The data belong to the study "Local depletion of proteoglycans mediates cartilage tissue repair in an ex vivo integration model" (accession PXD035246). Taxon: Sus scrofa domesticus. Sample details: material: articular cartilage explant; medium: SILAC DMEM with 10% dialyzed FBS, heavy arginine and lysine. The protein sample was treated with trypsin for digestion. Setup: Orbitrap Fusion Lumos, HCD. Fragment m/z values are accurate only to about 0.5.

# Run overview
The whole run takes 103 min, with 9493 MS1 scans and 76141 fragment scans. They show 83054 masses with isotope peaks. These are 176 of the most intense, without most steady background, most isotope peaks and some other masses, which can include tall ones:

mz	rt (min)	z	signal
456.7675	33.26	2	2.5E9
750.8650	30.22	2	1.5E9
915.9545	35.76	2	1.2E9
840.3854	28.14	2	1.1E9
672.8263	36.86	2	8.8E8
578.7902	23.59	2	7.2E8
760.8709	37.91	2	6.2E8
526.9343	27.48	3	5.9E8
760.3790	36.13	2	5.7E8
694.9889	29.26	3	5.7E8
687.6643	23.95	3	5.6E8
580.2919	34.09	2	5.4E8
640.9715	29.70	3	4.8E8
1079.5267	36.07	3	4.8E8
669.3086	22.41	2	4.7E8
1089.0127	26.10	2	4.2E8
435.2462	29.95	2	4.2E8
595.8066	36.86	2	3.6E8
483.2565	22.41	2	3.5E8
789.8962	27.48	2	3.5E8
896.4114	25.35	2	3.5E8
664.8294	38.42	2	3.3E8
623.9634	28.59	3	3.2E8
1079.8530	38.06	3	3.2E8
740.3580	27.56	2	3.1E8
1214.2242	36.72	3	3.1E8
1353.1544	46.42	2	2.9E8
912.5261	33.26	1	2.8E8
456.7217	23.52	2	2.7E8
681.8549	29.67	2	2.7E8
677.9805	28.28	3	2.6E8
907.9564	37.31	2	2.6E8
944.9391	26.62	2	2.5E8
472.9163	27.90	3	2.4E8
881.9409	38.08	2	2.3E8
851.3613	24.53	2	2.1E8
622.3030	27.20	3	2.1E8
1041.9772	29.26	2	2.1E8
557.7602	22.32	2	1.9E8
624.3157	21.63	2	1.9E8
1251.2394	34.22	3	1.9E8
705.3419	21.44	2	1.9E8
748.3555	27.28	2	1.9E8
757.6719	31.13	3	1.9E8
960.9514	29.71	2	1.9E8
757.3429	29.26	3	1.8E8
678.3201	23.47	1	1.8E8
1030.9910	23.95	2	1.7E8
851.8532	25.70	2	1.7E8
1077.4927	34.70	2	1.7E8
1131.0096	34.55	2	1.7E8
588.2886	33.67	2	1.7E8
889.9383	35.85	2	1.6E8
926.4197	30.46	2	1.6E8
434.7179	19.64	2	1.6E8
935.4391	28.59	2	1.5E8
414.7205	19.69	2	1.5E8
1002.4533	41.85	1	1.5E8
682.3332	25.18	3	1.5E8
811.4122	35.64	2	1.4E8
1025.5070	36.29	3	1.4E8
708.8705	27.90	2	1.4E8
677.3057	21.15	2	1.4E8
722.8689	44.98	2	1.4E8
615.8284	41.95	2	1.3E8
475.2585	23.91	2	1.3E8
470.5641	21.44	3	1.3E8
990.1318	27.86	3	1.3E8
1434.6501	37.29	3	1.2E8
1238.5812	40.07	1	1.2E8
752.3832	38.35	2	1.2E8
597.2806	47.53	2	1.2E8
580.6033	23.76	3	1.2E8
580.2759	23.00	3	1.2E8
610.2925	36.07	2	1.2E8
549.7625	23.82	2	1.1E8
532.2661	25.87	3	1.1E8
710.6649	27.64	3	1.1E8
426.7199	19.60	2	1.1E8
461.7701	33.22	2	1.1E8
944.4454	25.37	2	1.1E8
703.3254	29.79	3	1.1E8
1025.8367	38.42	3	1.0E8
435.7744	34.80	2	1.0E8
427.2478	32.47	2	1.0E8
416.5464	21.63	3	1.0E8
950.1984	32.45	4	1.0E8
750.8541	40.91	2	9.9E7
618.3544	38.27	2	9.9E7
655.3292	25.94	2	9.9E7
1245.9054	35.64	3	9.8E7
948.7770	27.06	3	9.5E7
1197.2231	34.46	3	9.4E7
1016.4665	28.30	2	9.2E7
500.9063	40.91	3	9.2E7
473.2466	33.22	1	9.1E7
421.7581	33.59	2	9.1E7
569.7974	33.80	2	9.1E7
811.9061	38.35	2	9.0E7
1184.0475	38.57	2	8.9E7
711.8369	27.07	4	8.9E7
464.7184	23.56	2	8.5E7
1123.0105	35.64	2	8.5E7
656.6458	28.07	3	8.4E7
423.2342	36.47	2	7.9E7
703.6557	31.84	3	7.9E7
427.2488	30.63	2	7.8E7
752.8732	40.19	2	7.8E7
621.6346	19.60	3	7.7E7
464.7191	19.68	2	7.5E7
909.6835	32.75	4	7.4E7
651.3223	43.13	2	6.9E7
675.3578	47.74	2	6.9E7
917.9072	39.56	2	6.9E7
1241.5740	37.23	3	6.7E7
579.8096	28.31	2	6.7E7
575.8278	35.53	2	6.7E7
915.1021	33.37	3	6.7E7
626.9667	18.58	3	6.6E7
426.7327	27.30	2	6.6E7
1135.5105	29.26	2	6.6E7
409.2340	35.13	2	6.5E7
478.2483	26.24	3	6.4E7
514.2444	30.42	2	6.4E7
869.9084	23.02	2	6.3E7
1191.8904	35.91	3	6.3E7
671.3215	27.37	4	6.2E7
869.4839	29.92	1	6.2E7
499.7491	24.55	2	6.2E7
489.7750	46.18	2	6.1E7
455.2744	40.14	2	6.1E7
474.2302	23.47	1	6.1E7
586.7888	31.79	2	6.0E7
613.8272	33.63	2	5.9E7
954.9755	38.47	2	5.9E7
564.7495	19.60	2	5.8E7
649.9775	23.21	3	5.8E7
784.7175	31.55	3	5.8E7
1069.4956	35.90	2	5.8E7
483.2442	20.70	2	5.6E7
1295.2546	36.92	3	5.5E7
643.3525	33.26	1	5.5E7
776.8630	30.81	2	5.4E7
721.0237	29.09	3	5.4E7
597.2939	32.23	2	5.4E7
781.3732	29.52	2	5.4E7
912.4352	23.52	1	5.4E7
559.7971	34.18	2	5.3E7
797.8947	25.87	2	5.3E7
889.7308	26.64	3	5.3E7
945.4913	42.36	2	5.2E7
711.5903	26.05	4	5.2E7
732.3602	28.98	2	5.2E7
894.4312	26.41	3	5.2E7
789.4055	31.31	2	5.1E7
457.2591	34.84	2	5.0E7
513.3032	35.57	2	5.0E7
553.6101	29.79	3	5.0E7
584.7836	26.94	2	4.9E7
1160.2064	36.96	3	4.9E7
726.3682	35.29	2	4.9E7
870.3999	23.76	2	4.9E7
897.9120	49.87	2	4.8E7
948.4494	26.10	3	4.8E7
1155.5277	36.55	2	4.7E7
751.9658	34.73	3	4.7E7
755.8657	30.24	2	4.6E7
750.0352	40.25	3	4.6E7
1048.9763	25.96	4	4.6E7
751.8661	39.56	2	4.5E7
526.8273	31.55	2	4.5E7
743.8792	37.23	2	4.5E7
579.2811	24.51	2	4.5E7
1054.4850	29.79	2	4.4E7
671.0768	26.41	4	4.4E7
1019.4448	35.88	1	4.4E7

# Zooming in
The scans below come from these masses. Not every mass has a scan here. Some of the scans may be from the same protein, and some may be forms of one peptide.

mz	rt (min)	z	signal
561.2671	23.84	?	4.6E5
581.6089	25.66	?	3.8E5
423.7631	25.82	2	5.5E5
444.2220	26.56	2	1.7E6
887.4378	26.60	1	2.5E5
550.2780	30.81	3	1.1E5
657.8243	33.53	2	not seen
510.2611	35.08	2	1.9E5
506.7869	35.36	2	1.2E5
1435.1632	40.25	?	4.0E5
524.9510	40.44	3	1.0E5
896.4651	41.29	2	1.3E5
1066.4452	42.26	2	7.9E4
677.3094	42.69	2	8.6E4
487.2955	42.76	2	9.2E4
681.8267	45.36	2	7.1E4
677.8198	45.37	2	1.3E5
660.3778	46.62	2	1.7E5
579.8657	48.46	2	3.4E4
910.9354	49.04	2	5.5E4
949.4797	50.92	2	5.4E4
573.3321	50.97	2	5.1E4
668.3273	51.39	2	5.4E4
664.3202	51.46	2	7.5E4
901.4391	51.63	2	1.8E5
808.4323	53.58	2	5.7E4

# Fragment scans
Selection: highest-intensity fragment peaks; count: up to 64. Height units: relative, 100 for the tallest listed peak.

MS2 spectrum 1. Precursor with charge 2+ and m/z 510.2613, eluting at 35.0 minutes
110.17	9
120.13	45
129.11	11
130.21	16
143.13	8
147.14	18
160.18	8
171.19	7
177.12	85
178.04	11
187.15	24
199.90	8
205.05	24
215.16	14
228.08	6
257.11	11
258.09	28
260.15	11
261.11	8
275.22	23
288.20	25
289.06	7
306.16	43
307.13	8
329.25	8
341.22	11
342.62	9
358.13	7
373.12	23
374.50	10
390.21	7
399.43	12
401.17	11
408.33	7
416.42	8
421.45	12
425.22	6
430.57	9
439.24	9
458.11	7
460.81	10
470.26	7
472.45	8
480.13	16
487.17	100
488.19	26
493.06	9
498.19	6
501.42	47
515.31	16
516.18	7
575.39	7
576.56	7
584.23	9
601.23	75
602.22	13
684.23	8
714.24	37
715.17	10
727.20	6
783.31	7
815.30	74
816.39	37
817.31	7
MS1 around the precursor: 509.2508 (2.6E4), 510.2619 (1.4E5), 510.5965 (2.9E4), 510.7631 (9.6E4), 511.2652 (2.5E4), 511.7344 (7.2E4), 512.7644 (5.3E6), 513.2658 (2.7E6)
Suggested sequence: GFTLNPDQK (0.99)
What each peak is: 120.13 imm(F), 129.11 y1-H2O, 147.14 y1, 177.12 a2, 187.15 b2-H2O, 205.05 b2, 257.11 y2-H2O, 258.09 y2-NH3, 275.22 y2, 288.20 b3-H2O, 306.16 b3, 373.12 y3-NH3, 390.21 y3, 401.17 b4-H2O, 408.33 y7++, 470.26 y4-NH3, 487.17 y4, 488.19 y4 13C, 501.42 precursor-H2O++, 515.31 b5-H2O, 584.23 y5-NH3, 601.23 y5, 602.22 y5 13C, 714.24 y6, 715.17 y6 13C, 727.20 b7-H2O, 815.30 y7, 816.39 y7 13C

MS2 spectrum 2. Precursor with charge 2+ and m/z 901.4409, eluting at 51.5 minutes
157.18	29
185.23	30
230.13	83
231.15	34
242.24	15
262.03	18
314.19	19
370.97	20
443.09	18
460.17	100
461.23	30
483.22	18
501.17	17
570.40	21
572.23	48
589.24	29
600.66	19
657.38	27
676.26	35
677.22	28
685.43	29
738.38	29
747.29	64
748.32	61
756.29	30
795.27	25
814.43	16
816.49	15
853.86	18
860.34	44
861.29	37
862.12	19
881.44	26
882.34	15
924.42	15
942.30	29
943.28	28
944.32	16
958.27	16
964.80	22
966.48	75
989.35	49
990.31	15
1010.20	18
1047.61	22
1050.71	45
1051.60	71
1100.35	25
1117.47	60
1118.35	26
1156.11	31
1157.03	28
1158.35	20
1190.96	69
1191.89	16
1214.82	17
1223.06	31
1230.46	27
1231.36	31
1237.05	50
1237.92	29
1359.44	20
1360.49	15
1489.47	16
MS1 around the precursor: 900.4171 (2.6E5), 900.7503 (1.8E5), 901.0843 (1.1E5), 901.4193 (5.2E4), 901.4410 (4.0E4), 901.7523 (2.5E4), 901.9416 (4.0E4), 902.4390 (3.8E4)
Suggested sequence: AIEEELQEIASEPTDK (0.99)
What each peak is: 157.18 a2, 262.03 y2, 314.19 b3, 443.09 b4, 460.17 y4, 461.23 y4 13C, 572.23 b5, 589.24 y5, 676.26 y6, 685.43 b6, 747.29 y7, 795.27 b7-H2O, 860.34 y8, 924.42 b8-H2O, 942.30 b8, 989.35 y9, 990.31 y9 13C, 1117.47 y10, 1118.35 y10 13C, 1230.46 y11

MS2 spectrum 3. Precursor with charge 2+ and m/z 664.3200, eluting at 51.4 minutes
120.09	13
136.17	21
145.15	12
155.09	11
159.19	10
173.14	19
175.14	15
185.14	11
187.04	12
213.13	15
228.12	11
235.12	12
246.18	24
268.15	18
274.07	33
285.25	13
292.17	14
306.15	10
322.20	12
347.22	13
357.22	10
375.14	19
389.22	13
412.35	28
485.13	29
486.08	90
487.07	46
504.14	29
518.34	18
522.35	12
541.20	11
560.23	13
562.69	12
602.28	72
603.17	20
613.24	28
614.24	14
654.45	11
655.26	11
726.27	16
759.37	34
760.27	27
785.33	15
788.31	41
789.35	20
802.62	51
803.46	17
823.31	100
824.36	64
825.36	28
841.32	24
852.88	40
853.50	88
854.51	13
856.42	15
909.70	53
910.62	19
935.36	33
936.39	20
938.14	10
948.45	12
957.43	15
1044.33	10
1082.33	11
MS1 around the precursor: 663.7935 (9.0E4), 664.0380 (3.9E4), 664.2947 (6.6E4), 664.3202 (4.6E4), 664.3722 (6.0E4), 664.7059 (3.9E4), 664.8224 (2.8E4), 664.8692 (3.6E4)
Suggested sequence: SGTFFWPGSDVK (0.99)
What each peak is: 120.09 imm(F), 145.15 b2, 159.19 imm(W), 228.12 y2-H2O or b3-H2O, 246.18 y2, 375.14 b4-H2O, 602.28 y6, 603.17 y6 13C, 655.26 precursor-H2O++, 726.27 b6, 788.31 y7, 789.35 y7 13C, 823.31 b7, 824.36 b7 13C, 935.36 y8, 936.39 y8 13C, 1082.33 b10

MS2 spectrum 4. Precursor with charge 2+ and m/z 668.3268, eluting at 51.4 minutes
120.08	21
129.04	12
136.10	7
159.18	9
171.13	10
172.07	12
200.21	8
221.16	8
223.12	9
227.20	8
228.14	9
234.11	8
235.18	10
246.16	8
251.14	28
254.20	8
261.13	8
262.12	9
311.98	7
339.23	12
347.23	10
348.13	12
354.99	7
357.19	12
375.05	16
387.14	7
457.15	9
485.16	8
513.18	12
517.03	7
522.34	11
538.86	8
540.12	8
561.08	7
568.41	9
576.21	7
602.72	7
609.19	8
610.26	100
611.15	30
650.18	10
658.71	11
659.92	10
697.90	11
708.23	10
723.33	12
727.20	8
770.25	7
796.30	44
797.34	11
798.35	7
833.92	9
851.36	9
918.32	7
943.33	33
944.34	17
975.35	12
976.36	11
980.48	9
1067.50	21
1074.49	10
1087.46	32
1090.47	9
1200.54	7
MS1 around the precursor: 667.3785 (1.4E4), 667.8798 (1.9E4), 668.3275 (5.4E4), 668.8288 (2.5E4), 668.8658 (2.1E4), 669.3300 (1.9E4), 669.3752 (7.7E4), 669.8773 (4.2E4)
Compared with scan 3, the neutral mass is about 8.01 Da heavier. Moved by the same mass: scan 3's y2 to 254.20, y6 to 610.26, y7 to 796.30, y8 to 943.33.
Suggested sequence: SGTFFWPGSDVK(+8.01) (0.99)
What each peak is: 120.08 imm(F), 159.18 imm(W), 228.14 b3-H2O, 246.16 b3, 254.20 y2, 375.05 b4-H2O, 513.18 y5, 522.34 b5-H2O, 540.12 b5, 610.26 y6, 611.15 y6 13C, 708.23 b6-H2O, 796.30 y7, 797.34 y7 13C, 943.33 y8, 944.34 y8 13C, 1090.47 y9

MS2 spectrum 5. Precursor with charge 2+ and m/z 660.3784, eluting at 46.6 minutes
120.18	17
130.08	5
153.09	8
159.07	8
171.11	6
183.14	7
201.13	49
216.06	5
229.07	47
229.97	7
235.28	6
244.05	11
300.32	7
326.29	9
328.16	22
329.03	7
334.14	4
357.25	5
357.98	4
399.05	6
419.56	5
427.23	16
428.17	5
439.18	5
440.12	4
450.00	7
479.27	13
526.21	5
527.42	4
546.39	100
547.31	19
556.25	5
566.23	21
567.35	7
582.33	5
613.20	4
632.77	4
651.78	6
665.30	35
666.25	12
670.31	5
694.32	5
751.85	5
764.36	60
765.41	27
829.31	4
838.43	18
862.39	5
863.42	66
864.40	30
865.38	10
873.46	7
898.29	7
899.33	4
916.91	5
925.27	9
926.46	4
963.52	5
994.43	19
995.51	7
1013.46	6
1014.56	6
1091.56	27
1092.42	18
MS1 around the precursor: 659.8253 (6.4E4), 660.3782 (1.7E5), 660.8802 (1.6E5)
Suggested sequence: EVPMVVVSPVGAK(+8.01) (0.99)
What each peak is: 201.13 a2, 229.07 b2, 439.18 b4-H2O, 479.27 y5, 546.39 y11++, 556.25 b5, 566.23 y6, 567.35 y6 13C, 665.30 y7, 666.25 y7 13C, 764.36 y8, 765.41 y8 13C, 863.42 y9, 864.40 y9 13C, 994.43 y10, 995.51 y10 13C, 1091.56 y11, 1092.42 y11 13C

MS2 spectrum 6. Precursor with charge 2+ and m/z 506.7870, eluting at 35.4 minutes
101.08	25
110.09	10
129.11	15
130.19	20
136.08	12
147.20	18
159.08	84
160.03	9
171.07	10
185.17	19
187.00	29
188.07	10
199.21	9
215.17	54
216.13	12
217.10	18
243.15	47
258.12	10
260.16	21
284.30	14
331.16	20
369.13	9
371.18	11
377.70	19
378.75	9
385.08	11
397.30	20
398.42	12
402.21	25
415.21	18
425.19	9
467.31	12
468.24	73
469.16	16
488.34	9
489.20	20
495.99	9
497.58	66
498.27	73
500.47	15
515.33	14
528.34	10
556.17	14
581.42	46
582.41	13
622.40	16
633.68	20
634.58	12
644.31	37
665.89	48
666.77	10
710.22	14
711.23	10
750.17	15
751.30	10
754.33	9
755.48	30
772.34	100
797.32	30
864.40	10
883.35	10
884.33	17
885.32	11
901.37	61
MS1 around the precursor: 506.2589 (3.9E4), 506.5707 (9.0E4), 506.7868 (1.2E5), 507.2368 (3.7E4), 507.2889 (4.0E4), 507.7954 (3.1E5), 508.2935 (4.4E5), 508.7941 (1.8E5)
Suggested sequence: QSSELALVR(+10.01) (0.99)
What each peak is: 101.08 a1, 185.17 y1, 216.13 b2, 284.30 y2, 397.30 y3, 415.21 b4-NH3, 468.24 y4, 469.16 y4 13C, 498.27 precursor-H2O++, 581.42 y5, 582.41 y5 13C, 797.32 y7

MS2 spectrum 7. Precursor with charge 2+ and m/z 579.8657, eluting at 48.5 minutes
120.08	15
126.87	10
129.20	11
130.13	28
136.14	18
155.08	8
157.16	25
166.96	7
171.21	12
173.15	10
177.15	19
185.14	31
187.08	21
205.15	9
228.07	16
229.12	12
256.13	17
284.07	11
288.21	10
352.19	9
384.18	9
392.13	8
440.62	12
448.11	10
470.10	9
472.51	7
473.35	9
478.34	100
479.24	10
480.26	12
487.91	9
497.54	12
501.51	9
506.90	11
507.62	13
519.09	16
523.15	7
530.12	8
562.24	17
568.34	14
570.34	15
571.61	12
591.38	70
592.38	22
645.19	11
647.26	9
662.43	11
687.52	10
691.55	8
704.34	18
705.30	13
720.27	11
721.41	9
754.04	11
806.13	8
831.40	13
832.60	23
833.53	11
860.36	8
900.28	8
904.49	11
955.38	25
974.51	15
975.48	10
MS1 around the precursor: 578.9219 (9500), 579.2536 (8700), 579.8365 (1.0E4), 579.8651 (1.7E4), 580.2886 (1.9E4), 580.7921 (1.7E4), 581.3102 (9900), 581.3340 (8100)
Suggested sequence: ALAAQLPVLPR(+10.01) (0.99)
What each peak is: 157.16 a2, 185.14 y1 or b2, 228.07 a3, 256.13 b3, 487.91 y9++, 568.34 b6, 591.38 y5, 592.38 y5 13C, 704.34 y6, 832.60 y7, 833.53 y7 13C, 974.51 y9 or b10

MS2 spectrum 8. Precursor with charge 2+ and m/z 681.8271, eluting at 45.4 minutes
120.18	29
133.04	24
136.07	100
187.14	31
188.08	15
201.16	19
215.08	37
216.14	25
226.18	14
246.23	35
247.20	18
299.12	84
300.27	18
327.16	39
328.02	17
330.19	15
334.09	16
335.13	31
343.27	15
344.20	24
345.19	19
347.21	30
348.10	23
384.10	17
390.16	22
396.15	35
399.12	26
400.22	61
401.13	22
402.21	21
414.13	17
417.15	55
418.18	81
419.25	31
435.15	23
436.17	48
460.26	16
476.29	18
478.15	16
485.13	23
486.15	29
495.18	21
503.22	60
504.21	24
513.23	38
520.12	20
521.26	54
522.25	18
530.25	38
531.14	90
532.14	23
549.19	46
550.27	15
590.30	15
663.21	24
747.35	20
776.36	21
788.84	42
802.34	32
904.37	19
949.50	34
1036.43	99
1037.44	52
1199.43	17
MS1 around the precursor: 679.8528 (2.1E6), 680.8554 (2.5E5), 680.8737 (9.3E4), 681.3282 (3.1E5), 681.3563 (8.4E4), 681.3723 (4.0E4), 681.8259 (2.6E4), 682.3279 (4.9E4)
Suggested sequence: YYSFNYEGIAK(+8.01) (0.99)
What each peak is: 120.18 imm(F), 226.18 y2, 299.12 a2, 327.16 b2, 396.15 y4, 414.13 b3, 802.34 y7, 949.50 y8, 1036.43 y9, 1037.44 y9 13C, 1199.43 y10

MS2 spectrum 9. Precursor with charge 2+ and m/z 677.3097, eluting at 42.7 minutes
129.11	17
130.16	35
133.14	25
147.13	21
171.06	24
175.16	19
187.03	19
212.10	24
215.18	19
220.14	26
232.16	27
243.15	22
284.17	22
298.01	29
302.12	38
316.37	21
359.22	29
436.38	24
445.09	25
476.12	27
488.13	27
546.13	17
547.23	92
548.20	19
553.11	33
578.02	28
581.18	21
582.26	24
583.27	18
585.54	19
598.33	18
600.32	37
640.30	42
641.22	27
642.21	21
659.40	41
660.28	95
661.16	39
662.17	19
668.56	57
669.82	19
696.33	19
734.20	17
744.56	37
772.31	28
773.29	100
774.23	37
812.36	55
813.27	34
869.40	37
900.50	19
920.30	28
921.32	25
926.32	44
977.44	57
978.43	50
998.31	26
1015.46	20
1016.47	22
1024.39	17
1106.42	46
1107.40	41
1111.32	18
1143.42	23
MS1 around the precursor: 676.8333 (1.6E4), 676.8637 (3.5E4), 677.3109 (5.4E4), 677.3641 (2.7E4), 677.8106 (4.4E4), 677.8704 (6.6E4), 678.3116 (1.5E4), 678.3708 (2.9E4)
Suggested sequence: C(+57.02)SEGFILAEDGR (0.99)
What each peak is: 175.16 y1, 220.14 a2, 232.16 y2, 476.12 y4, 547.23 y5, 548.20 y5 13C, 553.11 a5, 581.18 b5, 660.28 y6, 661.16 y6 13C, 668.56 precursor-H2O++, 773.29 y7, 774.23 y7 13C, 920.30 y8, 977.44 y9, 1106.42 y10, 1107.40 y10 13C

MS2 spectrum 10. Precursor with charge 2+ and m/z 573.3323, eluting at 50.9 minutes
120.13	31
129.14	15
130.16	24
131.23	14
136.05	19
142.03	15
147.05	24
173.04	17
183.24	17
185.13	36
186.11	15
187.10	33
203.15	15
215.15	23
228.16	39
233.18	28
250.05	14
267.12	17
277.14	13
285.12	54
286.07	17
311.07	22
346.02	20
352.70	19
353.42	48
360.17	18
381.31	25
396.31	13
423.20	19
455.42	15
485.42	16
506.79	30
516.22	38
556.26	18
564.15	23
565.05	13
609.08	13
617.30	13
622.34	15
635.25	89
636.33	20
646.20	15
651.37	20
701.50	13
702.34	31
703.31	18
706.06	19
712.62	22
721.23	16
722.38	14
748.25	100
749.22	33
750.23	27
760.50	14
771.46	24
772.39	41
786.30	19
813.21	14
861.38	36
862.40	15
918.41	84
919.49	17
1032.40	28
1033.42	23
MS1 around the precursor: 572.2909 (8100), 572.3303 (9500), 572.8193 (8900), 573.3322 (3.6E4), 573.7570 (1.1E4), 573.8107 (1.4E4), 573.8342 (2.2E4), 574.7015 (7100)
Suggested sequence: INGILPDLYK (0.99)
What each peak is: 136.05 imm(Y), 147.05 y1, 228.16 b2, 267.12 b3-H2O, 285.12 b3, 423.20 y3, 564.15 precursor-H2O++, 635.25 y5, 636.33 y5 13C, 748.25 y6, 749.22 y6 13C, 861.38 y7, 862.40 y7 13C, 918.41 y8, 919.49 y8 13C, 1032.40 y9, 1033.42 y9 13C

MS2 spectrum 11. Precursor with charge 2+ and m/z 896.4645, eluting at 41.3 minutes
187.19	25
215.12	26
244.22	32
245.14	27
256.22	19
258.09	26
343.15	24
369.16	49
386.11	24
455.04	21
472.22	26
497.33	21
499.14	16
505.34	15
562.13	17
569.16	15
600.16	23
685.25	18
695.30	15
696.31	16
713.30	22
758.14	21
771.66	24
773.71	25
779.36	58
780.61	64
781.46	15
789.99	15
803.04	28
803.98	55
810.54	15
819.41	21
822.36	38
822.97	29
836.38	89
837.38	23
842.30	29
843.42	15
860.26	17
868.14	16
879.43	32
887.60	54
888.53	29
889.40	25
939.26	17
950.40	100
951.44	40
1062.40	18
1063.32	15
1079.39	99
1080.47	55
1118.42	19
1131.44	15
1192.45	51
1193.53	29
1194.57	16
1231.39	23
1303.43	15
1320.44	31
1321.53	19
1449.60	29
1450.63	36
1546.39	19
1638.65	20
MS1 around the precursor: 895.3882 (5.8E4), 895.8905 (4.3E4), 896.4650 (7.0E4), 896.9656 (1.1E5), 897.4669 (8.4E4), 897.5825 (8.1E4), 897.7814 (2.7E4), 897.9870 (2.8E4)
Suggested sequence: TLQEQLENGPNAQLAR(+10.01) (0.99)
What each peak is: 215.12 b2, 343.15 b3, 369.16 y3, 455.04 b4-NH3, 472.22 b4, 497.33 y4, 600.16 b5, 685.25 a6, 695.30 b6-H2O, 696.31 b6-NH3, 713.30 b6, 779.36 y7, 819.41 y8-NH3, 836.38 y8, 837.38 y8 13C, 842.30 b7, 843.42 b7 13C, 887.60 precursor-H2O++, 939.26 b8-NH3, 950.40 y9, 951.44 y9 13C, 1062.40 y10-NH3, 1063.32 y10-NH3 13C, 1079.39 y10, 1080.47 y10 13C, 1192.45 y11, 1193.53 y11 13C, 1320.44 y12, 1321.53 y12 13C, 1449.60 y13

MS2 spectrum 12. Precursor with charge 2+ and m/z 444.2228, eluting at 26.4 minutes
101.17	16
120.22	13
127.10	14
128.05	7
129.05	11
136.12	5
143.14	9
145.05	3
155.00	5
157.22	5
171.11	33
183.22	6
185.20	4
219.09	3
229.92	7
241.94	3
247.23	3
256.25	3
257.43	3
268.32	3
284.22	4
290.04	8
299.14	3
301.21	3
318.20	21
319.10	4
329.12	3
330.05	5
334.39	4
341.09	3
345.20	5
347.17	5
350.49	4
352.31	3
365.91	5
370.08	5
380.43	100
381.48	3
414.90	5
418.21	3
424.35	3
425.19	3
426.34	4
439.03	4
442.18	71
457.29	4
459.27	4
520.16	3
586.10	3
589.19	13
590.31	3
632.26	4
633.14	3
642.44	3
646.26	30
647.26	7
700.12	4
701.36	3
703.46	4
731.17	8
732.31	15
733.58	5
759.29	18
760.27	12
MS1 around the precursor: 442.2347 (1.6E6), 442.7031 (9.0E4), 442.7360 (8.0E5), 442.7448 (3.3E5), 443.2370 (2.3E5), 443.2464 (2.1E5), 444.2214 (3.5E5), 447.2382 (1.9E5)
Suggested sequence: QQLSEM(+15.99)K(+8.01) (0.85)
What each peak is: 101.17 a1, 155.00 y1, 352.31 b3-H2O, 370.08 b3, 380.43 y6++, 457.29 b4, 759.29 y6

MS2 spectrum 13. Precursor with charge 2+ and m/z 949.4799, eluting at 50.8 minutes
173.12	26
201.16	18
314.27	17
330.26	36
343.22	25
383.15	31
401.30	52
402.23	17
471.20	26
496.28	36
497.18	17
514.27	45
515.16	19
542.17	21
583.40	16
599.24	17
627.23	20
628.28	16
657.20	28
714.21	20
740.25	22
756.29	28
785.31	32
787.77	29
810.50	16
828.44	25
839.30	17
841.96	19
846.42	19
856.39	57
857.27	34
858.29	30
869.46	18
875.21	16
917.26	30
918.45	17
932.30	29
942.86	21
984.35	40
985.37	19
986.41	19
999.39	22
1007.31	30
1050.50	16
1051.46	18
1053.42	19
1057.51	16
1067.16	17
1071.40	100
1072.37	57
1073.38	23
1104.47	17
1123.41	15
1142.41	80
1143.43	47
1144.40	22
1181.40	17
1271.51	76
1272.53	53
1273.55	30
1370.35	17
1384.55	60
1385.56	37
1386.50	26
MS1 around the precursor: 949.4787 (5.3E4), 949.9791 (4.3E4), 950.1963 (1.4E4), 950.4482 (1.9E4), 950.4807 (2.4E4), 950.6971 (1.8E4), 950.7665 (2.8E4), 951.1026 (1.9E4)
Suggested sequence: SIEALLEASQAQDAQASR(+10.01) (0.99)
What each peak is: 173.12 a2, 201.16 b2, 330.26 b3, 343.22 y3, 383.15 b4-H2O, 401.30 b4, 402.23 b4 13C, 471.20 y4, 496.28 b5-H2O, 514.27 b5, 515.16 b5 13C, 542.17 y5, 599.24 a6, 627.23 b6, 657.20 y6, 756.29 b7, 785.31 y7, 839.30 y8-NH3, 856.39 y8, 857.27 y8 13C, 984.35 y9, 985.37 y9 13C, 1053.42 y10-H2O, 1071.40 y10, 1072.37 y10 13C, 1142.41 y11, 1143.43 y11 13C, 1271.51 y12, 1272.53 y12 13C, 1384.55 y13, 1385.56 y13 13C

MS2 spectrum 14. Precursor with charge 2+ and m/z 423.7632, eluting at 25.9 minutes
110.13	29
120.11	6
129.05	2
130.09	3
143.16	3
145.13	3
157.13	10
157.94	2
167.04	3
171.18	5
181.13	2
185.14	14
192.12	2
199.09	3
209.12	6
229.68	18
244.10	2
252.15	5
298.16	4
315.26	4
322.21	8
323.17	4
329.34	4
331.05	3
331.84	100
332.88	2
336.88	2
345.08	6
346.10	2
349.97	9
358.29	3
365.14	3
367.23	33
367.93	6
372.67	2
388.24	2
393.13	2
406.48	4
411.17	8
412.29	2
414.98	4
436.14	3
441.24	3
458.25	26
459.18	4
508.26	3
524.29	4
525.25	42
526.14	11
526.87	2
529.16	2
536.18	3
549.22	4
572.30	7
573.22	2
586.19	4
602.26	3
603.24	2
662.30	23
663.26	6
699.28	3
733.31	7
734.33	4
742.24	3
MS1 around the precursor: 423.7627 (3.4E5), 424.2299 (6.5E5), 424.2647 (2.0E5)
Suggested sequence: ALHNLLR(+10.01) (0.99)
What each peak is: 110.13 imm(H), 157.13 a2, 185.14 y1 or b2, 298.16 y2, 322.21 b3, 331.84 y5++ or b6++, 411.17 y3, 412.29 y3 13C, 436.14 b4, 508.26 y4-NH3, 525.25 y4, 526.14 y4 13C, 549.22 b5, 662.30 y5 or b6

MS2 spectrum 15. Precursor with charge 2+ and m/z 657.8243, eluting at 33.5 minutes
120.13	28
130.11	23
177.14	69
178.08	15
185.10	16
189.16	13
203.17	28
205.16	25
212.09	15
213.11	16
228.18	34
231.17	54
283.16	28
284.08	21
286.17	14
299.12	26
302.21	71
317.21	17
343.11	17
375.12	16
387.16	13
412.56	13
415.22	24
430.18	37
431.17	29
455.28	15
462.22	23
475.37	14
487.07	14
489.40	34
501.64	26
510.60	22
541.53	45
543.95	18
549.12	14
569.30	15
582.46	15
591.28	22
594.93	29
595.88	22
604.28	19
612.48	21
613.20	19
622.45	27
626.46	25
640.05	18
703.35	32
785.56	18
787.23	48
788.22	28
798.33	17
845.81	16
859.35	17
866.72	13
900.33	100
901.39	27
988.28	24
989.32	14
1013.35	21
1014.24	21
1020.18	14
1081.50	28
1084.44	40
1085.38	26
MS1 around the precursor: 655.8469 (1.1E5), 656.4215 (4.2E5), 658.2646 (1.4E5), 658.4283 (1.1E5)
Suggested sequence: TEALLEDEQTR(+10.01) (0.99)
What each peak is: 185.10 y1, 203.17 a2, 213.11 b2-H2O, 231.17 b2, 286.17 y2, 302.21 b3, 387.16 a4, 415.22 b4, 787.23 y6, 788.22 y6 13C, 900.33 y7, 1013.35 y8, 1084.44 y9, 1085.38 y9 13C

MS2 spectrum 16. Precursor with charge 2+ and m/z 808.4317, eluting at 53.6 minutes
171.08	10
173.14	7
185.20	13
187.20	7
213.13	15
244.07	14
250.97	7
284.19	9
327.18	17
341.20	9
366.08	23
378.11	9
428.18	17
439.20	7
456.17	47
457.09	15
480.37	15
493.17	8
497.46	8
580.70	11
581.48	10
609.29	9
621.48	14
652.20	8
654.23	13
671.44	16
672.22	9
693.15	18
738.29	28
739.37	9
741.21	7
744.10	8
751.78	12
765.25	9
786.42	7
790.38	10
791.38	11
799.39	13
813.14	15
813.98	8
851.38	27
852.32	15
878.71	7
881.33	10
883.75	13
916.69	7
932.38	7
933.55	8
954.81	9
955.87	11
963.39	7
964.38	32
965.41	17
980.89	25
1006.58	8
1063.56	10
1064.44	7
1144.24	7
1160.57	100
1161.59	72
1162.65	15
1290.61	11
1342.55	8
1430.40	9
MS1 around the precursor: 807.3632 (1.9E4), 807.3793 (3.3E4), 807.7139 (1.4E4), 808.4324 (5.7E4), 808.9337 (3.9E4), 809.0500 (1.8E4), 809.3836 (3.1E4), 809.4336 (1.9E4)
Suggested sequence: DPNEPVLLEEPVVR(+10.01) (0.99)
What each peak is: 185.20 y1, 213.13 b2, 284.19 y2, 327.18 b3, 428.18 a4, 439.20 b4-NH3, 456.17 b4, 457.09 b4 13C, 480.37 y4, 609.29 y5, 652.20 b6, 738.29 y6, 739.37 y6 13C, 765.25 b7, 799.39 precursor-H2O++, 851.38 y7, 852.32 y7 13C, 878.71 b8, 964.38 y8, 965.41 y8 13C, 1063.56 y9, 1064.44 y9 13C, 1160.57 y10, 1161.59 y10 13C

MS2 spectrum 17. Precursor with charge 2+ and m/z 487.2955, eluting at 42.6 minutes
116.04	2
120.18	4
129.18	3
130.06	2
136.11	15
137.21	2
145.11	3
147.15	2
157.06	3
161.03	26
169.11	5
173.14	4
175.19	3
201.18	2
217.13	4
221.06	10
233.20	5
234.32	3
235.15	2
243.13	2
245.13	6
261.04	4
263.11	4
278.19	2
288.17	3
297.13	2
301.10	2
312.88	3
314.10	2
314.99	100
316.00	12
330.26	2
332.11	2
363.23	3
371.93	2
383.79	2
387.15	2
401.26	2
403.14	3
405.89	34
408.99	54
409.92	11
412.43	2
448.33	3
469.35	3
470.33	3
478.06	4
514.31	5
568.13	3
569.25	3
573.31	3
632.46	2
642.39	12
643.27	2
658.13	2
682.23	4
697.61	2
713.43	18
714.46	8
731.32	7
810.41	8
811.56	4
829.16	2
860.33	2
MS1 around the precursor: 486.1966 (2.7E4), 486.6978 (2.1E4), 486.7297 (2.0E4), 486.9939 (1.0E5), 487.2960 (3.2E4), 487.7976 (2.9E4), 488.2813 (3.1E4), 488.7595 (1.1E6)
Suggested sequence: YPAQILLR (0.99)
What each peak is: 157.06 y1-H2O, 175.19 y1, 243.13 b2-H2O, 261.04 b2, 288.17 y2, 332.11 b3, 401.26 y3, 405.89 y7++, 514.31 y4, 573.31 b5, 642.39 y5, 643.27 y5 13C, 713.43 y6, 714.46 y6 13C, 810.41 y7, 811.56 y7 13C

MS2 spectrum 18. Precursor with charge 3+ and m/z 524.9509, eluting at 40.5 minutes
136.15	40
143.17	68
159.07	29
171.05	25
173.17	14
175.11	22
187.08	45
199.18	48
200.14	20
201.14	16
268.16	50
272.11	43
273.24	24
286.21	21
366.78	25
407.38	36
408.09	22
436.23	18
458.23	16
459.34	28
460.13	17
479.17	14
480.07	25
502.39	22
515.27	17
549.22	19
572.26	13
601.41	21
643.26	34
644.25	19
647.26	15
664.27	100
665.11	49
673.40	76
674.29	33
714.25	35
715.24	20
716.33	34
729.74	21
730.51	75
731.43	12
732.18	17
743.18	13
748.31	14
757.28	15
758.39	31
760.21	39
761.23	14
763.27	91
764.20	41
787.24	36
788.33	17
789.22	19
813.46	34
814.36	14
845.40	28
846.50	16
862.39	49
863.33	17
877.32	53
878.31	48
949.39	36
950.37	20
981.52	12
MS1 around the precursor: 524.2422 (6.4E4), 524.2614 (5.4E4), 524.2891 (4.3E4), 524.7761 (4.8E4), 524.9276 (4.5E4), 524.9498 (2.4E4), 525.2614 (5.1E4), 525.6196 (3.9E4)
Suggested sequence: IPDHEPAPDVTILR (0.99)
What each peak is: 175.11 y1, 407.38 y7++, 502.39 y4, 601.41 y5, 643.26 b12++, 716.33 y6, 730.51 y13++, 760.21 b7, 761.23 b7 13C, 813.46 y7, 814.36 y7 13C, 981.52 y9

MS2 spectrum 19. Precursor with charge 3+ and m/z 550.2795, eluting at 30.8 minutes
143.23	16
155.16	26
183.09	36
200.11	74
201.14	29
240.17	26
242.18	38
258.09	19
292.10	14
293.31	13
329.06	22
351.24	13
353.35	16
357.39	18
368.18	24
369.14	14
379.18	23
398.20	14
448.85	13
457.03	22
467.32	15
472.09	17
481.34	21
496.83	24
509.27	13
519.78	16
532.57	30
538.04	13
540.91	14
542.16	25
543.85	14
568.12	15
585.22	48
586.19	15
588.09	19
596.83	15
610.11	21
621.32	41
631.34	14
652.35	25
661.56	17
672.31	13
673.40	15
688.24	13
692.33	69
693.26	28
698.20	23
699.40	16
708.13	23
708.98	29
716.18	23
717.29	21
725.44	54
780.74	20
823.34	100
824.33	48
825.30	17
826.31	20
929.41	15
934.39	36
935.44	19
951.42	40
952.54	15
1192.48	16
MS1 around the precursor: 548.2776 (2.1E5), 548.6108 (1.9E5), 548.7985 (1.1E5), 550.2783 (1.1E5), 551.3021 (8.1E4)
Suggested sequence: AQEQQLQMAELHSK(+8.01) (0.99)
What each peak is: 155.16 y1, 183.09 b2-NH3, 200.11 b2, 242.18 y2, 329.06 b3, 379.18 y3, 457.03 b4, 467.32 y8-H2O++, 532.57 y9++, 585.22 b5, 586.19 b5 13C, 596.83 y10++, 621.32 y5, 692.33 y6, 693.26 y6 13C, 698.20 b6, 725.44 y12++, 823.34 y7, 824.33 y7 13C, 826.31 b7, 951.42 y8, 952.54 y8 13C, 1192.48 y10

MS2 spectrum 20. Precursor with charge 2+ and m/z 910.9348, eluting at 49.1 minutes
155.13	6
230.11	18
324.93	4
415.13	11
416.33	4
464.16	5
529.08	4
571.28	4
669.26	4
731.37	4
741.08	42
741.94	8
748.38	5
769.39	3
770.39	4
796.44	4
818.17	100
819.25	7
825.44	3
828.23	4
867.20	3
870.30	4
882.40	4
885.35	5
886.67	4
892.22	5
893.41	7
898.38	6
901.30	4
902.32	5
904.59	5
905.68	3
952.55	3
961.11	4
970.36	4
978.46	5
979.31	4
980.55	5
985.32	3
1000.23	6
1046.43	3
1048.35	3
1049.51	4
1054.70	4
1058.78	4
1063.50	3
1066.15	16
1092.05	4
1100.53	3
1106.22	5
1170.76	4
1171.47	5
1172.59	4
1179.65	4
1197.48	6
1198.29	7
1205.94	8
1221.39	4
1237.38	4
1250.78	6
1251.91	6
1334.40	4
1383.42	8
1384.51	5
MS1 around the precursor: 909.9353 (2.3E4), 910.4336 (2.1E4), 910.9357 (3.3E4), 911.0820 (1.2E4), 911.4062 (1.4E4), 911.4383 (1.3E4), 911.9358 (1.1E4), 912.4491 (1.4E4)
Suggested sequence: GEPGPPDADSPLC(+57.02)LPYK(+8.01) (0.99)
What each peak is: 155.13 y1, 415.13 y3, 416.33 y3 13C, 741.08 y13++, 769.39 y14++, 818.17 y15++ or b9-H2O, 882.40 y16++, 898.38 y7, 1100.53 y9, 1171.47 y10, 1172.59 y10 13C, 1383.42 y12, 1384.51 y12 13C

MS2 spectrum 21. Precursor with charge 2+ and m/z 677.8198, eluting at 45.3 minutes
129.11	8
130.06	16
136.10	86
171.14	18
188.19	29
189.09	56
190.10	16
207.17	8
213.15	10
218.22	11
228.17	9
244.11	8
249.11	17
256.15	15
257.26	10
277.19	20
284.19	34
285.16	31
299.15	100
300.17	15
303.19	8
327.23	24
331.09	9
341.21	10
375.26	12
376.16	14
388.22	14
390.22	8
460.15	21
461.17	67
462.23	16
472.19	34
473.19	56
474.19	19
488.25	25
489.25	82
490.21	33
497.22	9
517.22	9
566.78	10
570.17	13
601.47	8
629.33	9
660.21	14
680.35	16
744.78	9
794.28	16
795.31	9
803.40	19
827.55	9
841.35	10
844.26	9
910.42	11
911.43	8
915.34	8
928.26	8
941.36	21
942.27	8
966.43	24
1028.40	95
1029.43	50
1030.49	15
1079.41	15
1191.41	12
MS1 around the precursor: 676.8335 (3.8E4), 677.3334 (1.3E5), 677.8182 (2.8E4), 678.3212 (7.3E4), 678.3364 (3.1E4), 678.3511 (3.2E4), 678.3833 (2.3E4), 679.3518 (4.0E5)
Against scan 8, the neutral mass is about 8.01 Da lighter. Moved by the same mass: scan 8's y4 to 388.22, y7 to 794.28, y8 to 941.36, y9 to 1028.40.
Suggested sequence: YYSFNYEGIAK (0.99)
What each peak is: 129.11 y1-H2O, 299.15 a2, 331.09 y3, 388.22 y4, 517.22 y5, 680.35 y6, 794.28 y7, 795.31 y7 13C, 941.36 y8, 942.27 y8 13C, 1028.40 y9, 1029.43 y9 13C, 1191.41 y10 or b10-NH3

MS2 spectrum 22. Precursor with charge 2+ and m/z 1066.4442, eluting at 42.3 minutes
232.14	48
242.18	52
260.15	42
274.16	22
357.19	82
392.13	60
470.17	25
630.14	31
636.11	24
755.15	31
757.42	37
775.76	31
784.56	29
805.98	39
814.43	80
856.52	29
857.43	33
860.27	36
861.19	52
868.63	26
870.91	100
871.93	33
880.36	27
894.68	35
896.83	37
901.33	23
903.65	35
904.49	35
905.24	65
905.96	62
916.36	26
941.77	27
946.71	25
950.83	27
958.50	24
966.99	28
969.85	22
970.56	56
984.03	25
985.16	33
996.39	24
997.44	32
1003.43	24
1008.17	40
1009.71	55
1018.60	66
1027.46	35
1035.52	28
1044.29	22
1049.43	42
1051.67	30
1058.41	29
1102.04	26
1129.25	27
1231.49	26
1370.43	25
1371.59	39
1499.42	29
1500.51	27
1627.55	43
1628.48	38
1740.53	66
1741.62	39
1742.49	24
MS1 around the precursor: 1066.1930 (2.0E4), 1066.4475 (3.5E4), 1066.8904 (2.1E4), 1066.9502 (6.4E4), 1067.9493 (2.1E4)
Suggested sequence: IQDLC(+57.02)AAEDHGC(+57.02)EQLC(+57.02)VN (0.99)
What each peak is: 232.14 y2, 242.18 b2, 357.19 b3, 392.13 y3, 470.17 b4, 630.14 b5, 814.43 b14++, 870.91 b15++, 901.33 b8, 950.83 b16++, 1058.41 precursor-NH3++, 1231.49 y10, 1370.43 b12, 1627.55 b14, 1628.48 b14 13C

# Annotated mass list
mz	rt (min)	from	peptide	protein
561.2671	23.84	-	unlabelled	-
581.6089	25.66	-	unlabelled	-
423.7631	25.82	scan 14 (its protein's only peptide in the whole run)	ALHNLLR(+10.01)	GPR4 (rests on one peptide)
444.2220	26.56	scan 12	QQLSEM(+15.99)K(+8.01)	RRBP1
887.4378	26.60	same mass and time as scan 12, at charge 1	QQLSEM(+15.99)K(+8.01)	RRBP1
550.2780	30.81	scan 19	AQEQQLQMAELHSK(+8.01)	RRBP1
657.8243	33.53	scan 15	TEALLEDEQTR(+10.01)	RRBP1
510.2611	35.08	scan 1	GFTLNPDQK	MATN2
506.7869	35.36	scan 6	QSSELALVR(+10.01)	RRBP1
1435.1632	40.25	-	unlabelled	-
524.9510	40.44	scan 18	IPDHEPAPDVTILR	RRBP1
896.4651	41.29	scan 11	TLQEQLENGPNAQLAR(+10.01)	RRBP1
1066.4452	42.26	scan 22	IQDLC(+57.02)AAEDHGC(+57.02)EQLC(+57.02)VN	MATN2
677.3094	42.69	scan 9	C(+57.02)SEGFILAEDGR	MATN2
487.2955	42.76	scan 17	YPAQILLR	a variant or close relative of AKR1A1
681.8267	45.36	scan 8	YYSFNYEGIAK(+8.01)	ENPP1
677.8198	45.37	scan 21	YYSFNYEGIAK	ENPP1
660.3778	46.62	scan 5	EVPMVVVSPVGAK(+8.01)	RRBP1
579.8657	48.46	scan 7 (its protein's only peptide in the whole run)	ALAAQLPVLPR(+10.01)	FAHD2A (rests on one peptide)
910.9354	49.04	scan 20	GEPGPPDADSPLC(+57.02)LPYK(+8.01)	RRBP1
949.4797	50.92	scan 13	SIEALLEASQAQDAQASR(+10.01)	RRBP1
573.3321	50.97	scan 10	INGILPDLYK	ENPP1
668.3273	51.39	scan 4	SGTFFWPGSDVK(+8.01)	ENPP1
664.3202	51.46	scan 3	SGTFFWPGSDVK	ENPP1
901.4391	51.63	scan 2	AIEEELQEIASEPTDK	MATN2
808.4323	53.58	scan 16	DPNEPVLLEEPVVR(+10.01)	a variant or close relative of AKR1A1

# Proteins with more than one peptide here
- Scans 1, 2, 9 and 22: 4 peptides of Matrilin-2 (MATN2, A0A287AXD3). These scans cover residues 279-296, 390-398, 633-644 and 797-812 of its 956 residues.
- Scans 3, 4, 8, 10 and 21: 3 peptides of Alkaline phosphodiesterase I (ENPP1, A0A0B8S088). These scans cover residues 265-286 and 414-424 of its 778 residues.
- Scans 5, 6, 11, 12, 13, 15, 18, 19 and 20: 9 peptides of Ribosome-binding protein 1 (RRBP1, A0A0B8RVJ1). These scans cover residues 83-96, 176-188, 727-743, 874-889, 1000-1013, 1051-1068, 1335-1350 and 1385-1395 of its 1497 residues.
- Scans 16 and 17: 2 peptides of Aldo-keto reductase family 1 member A1 (AKR1A1, P50578) or of its close relatives.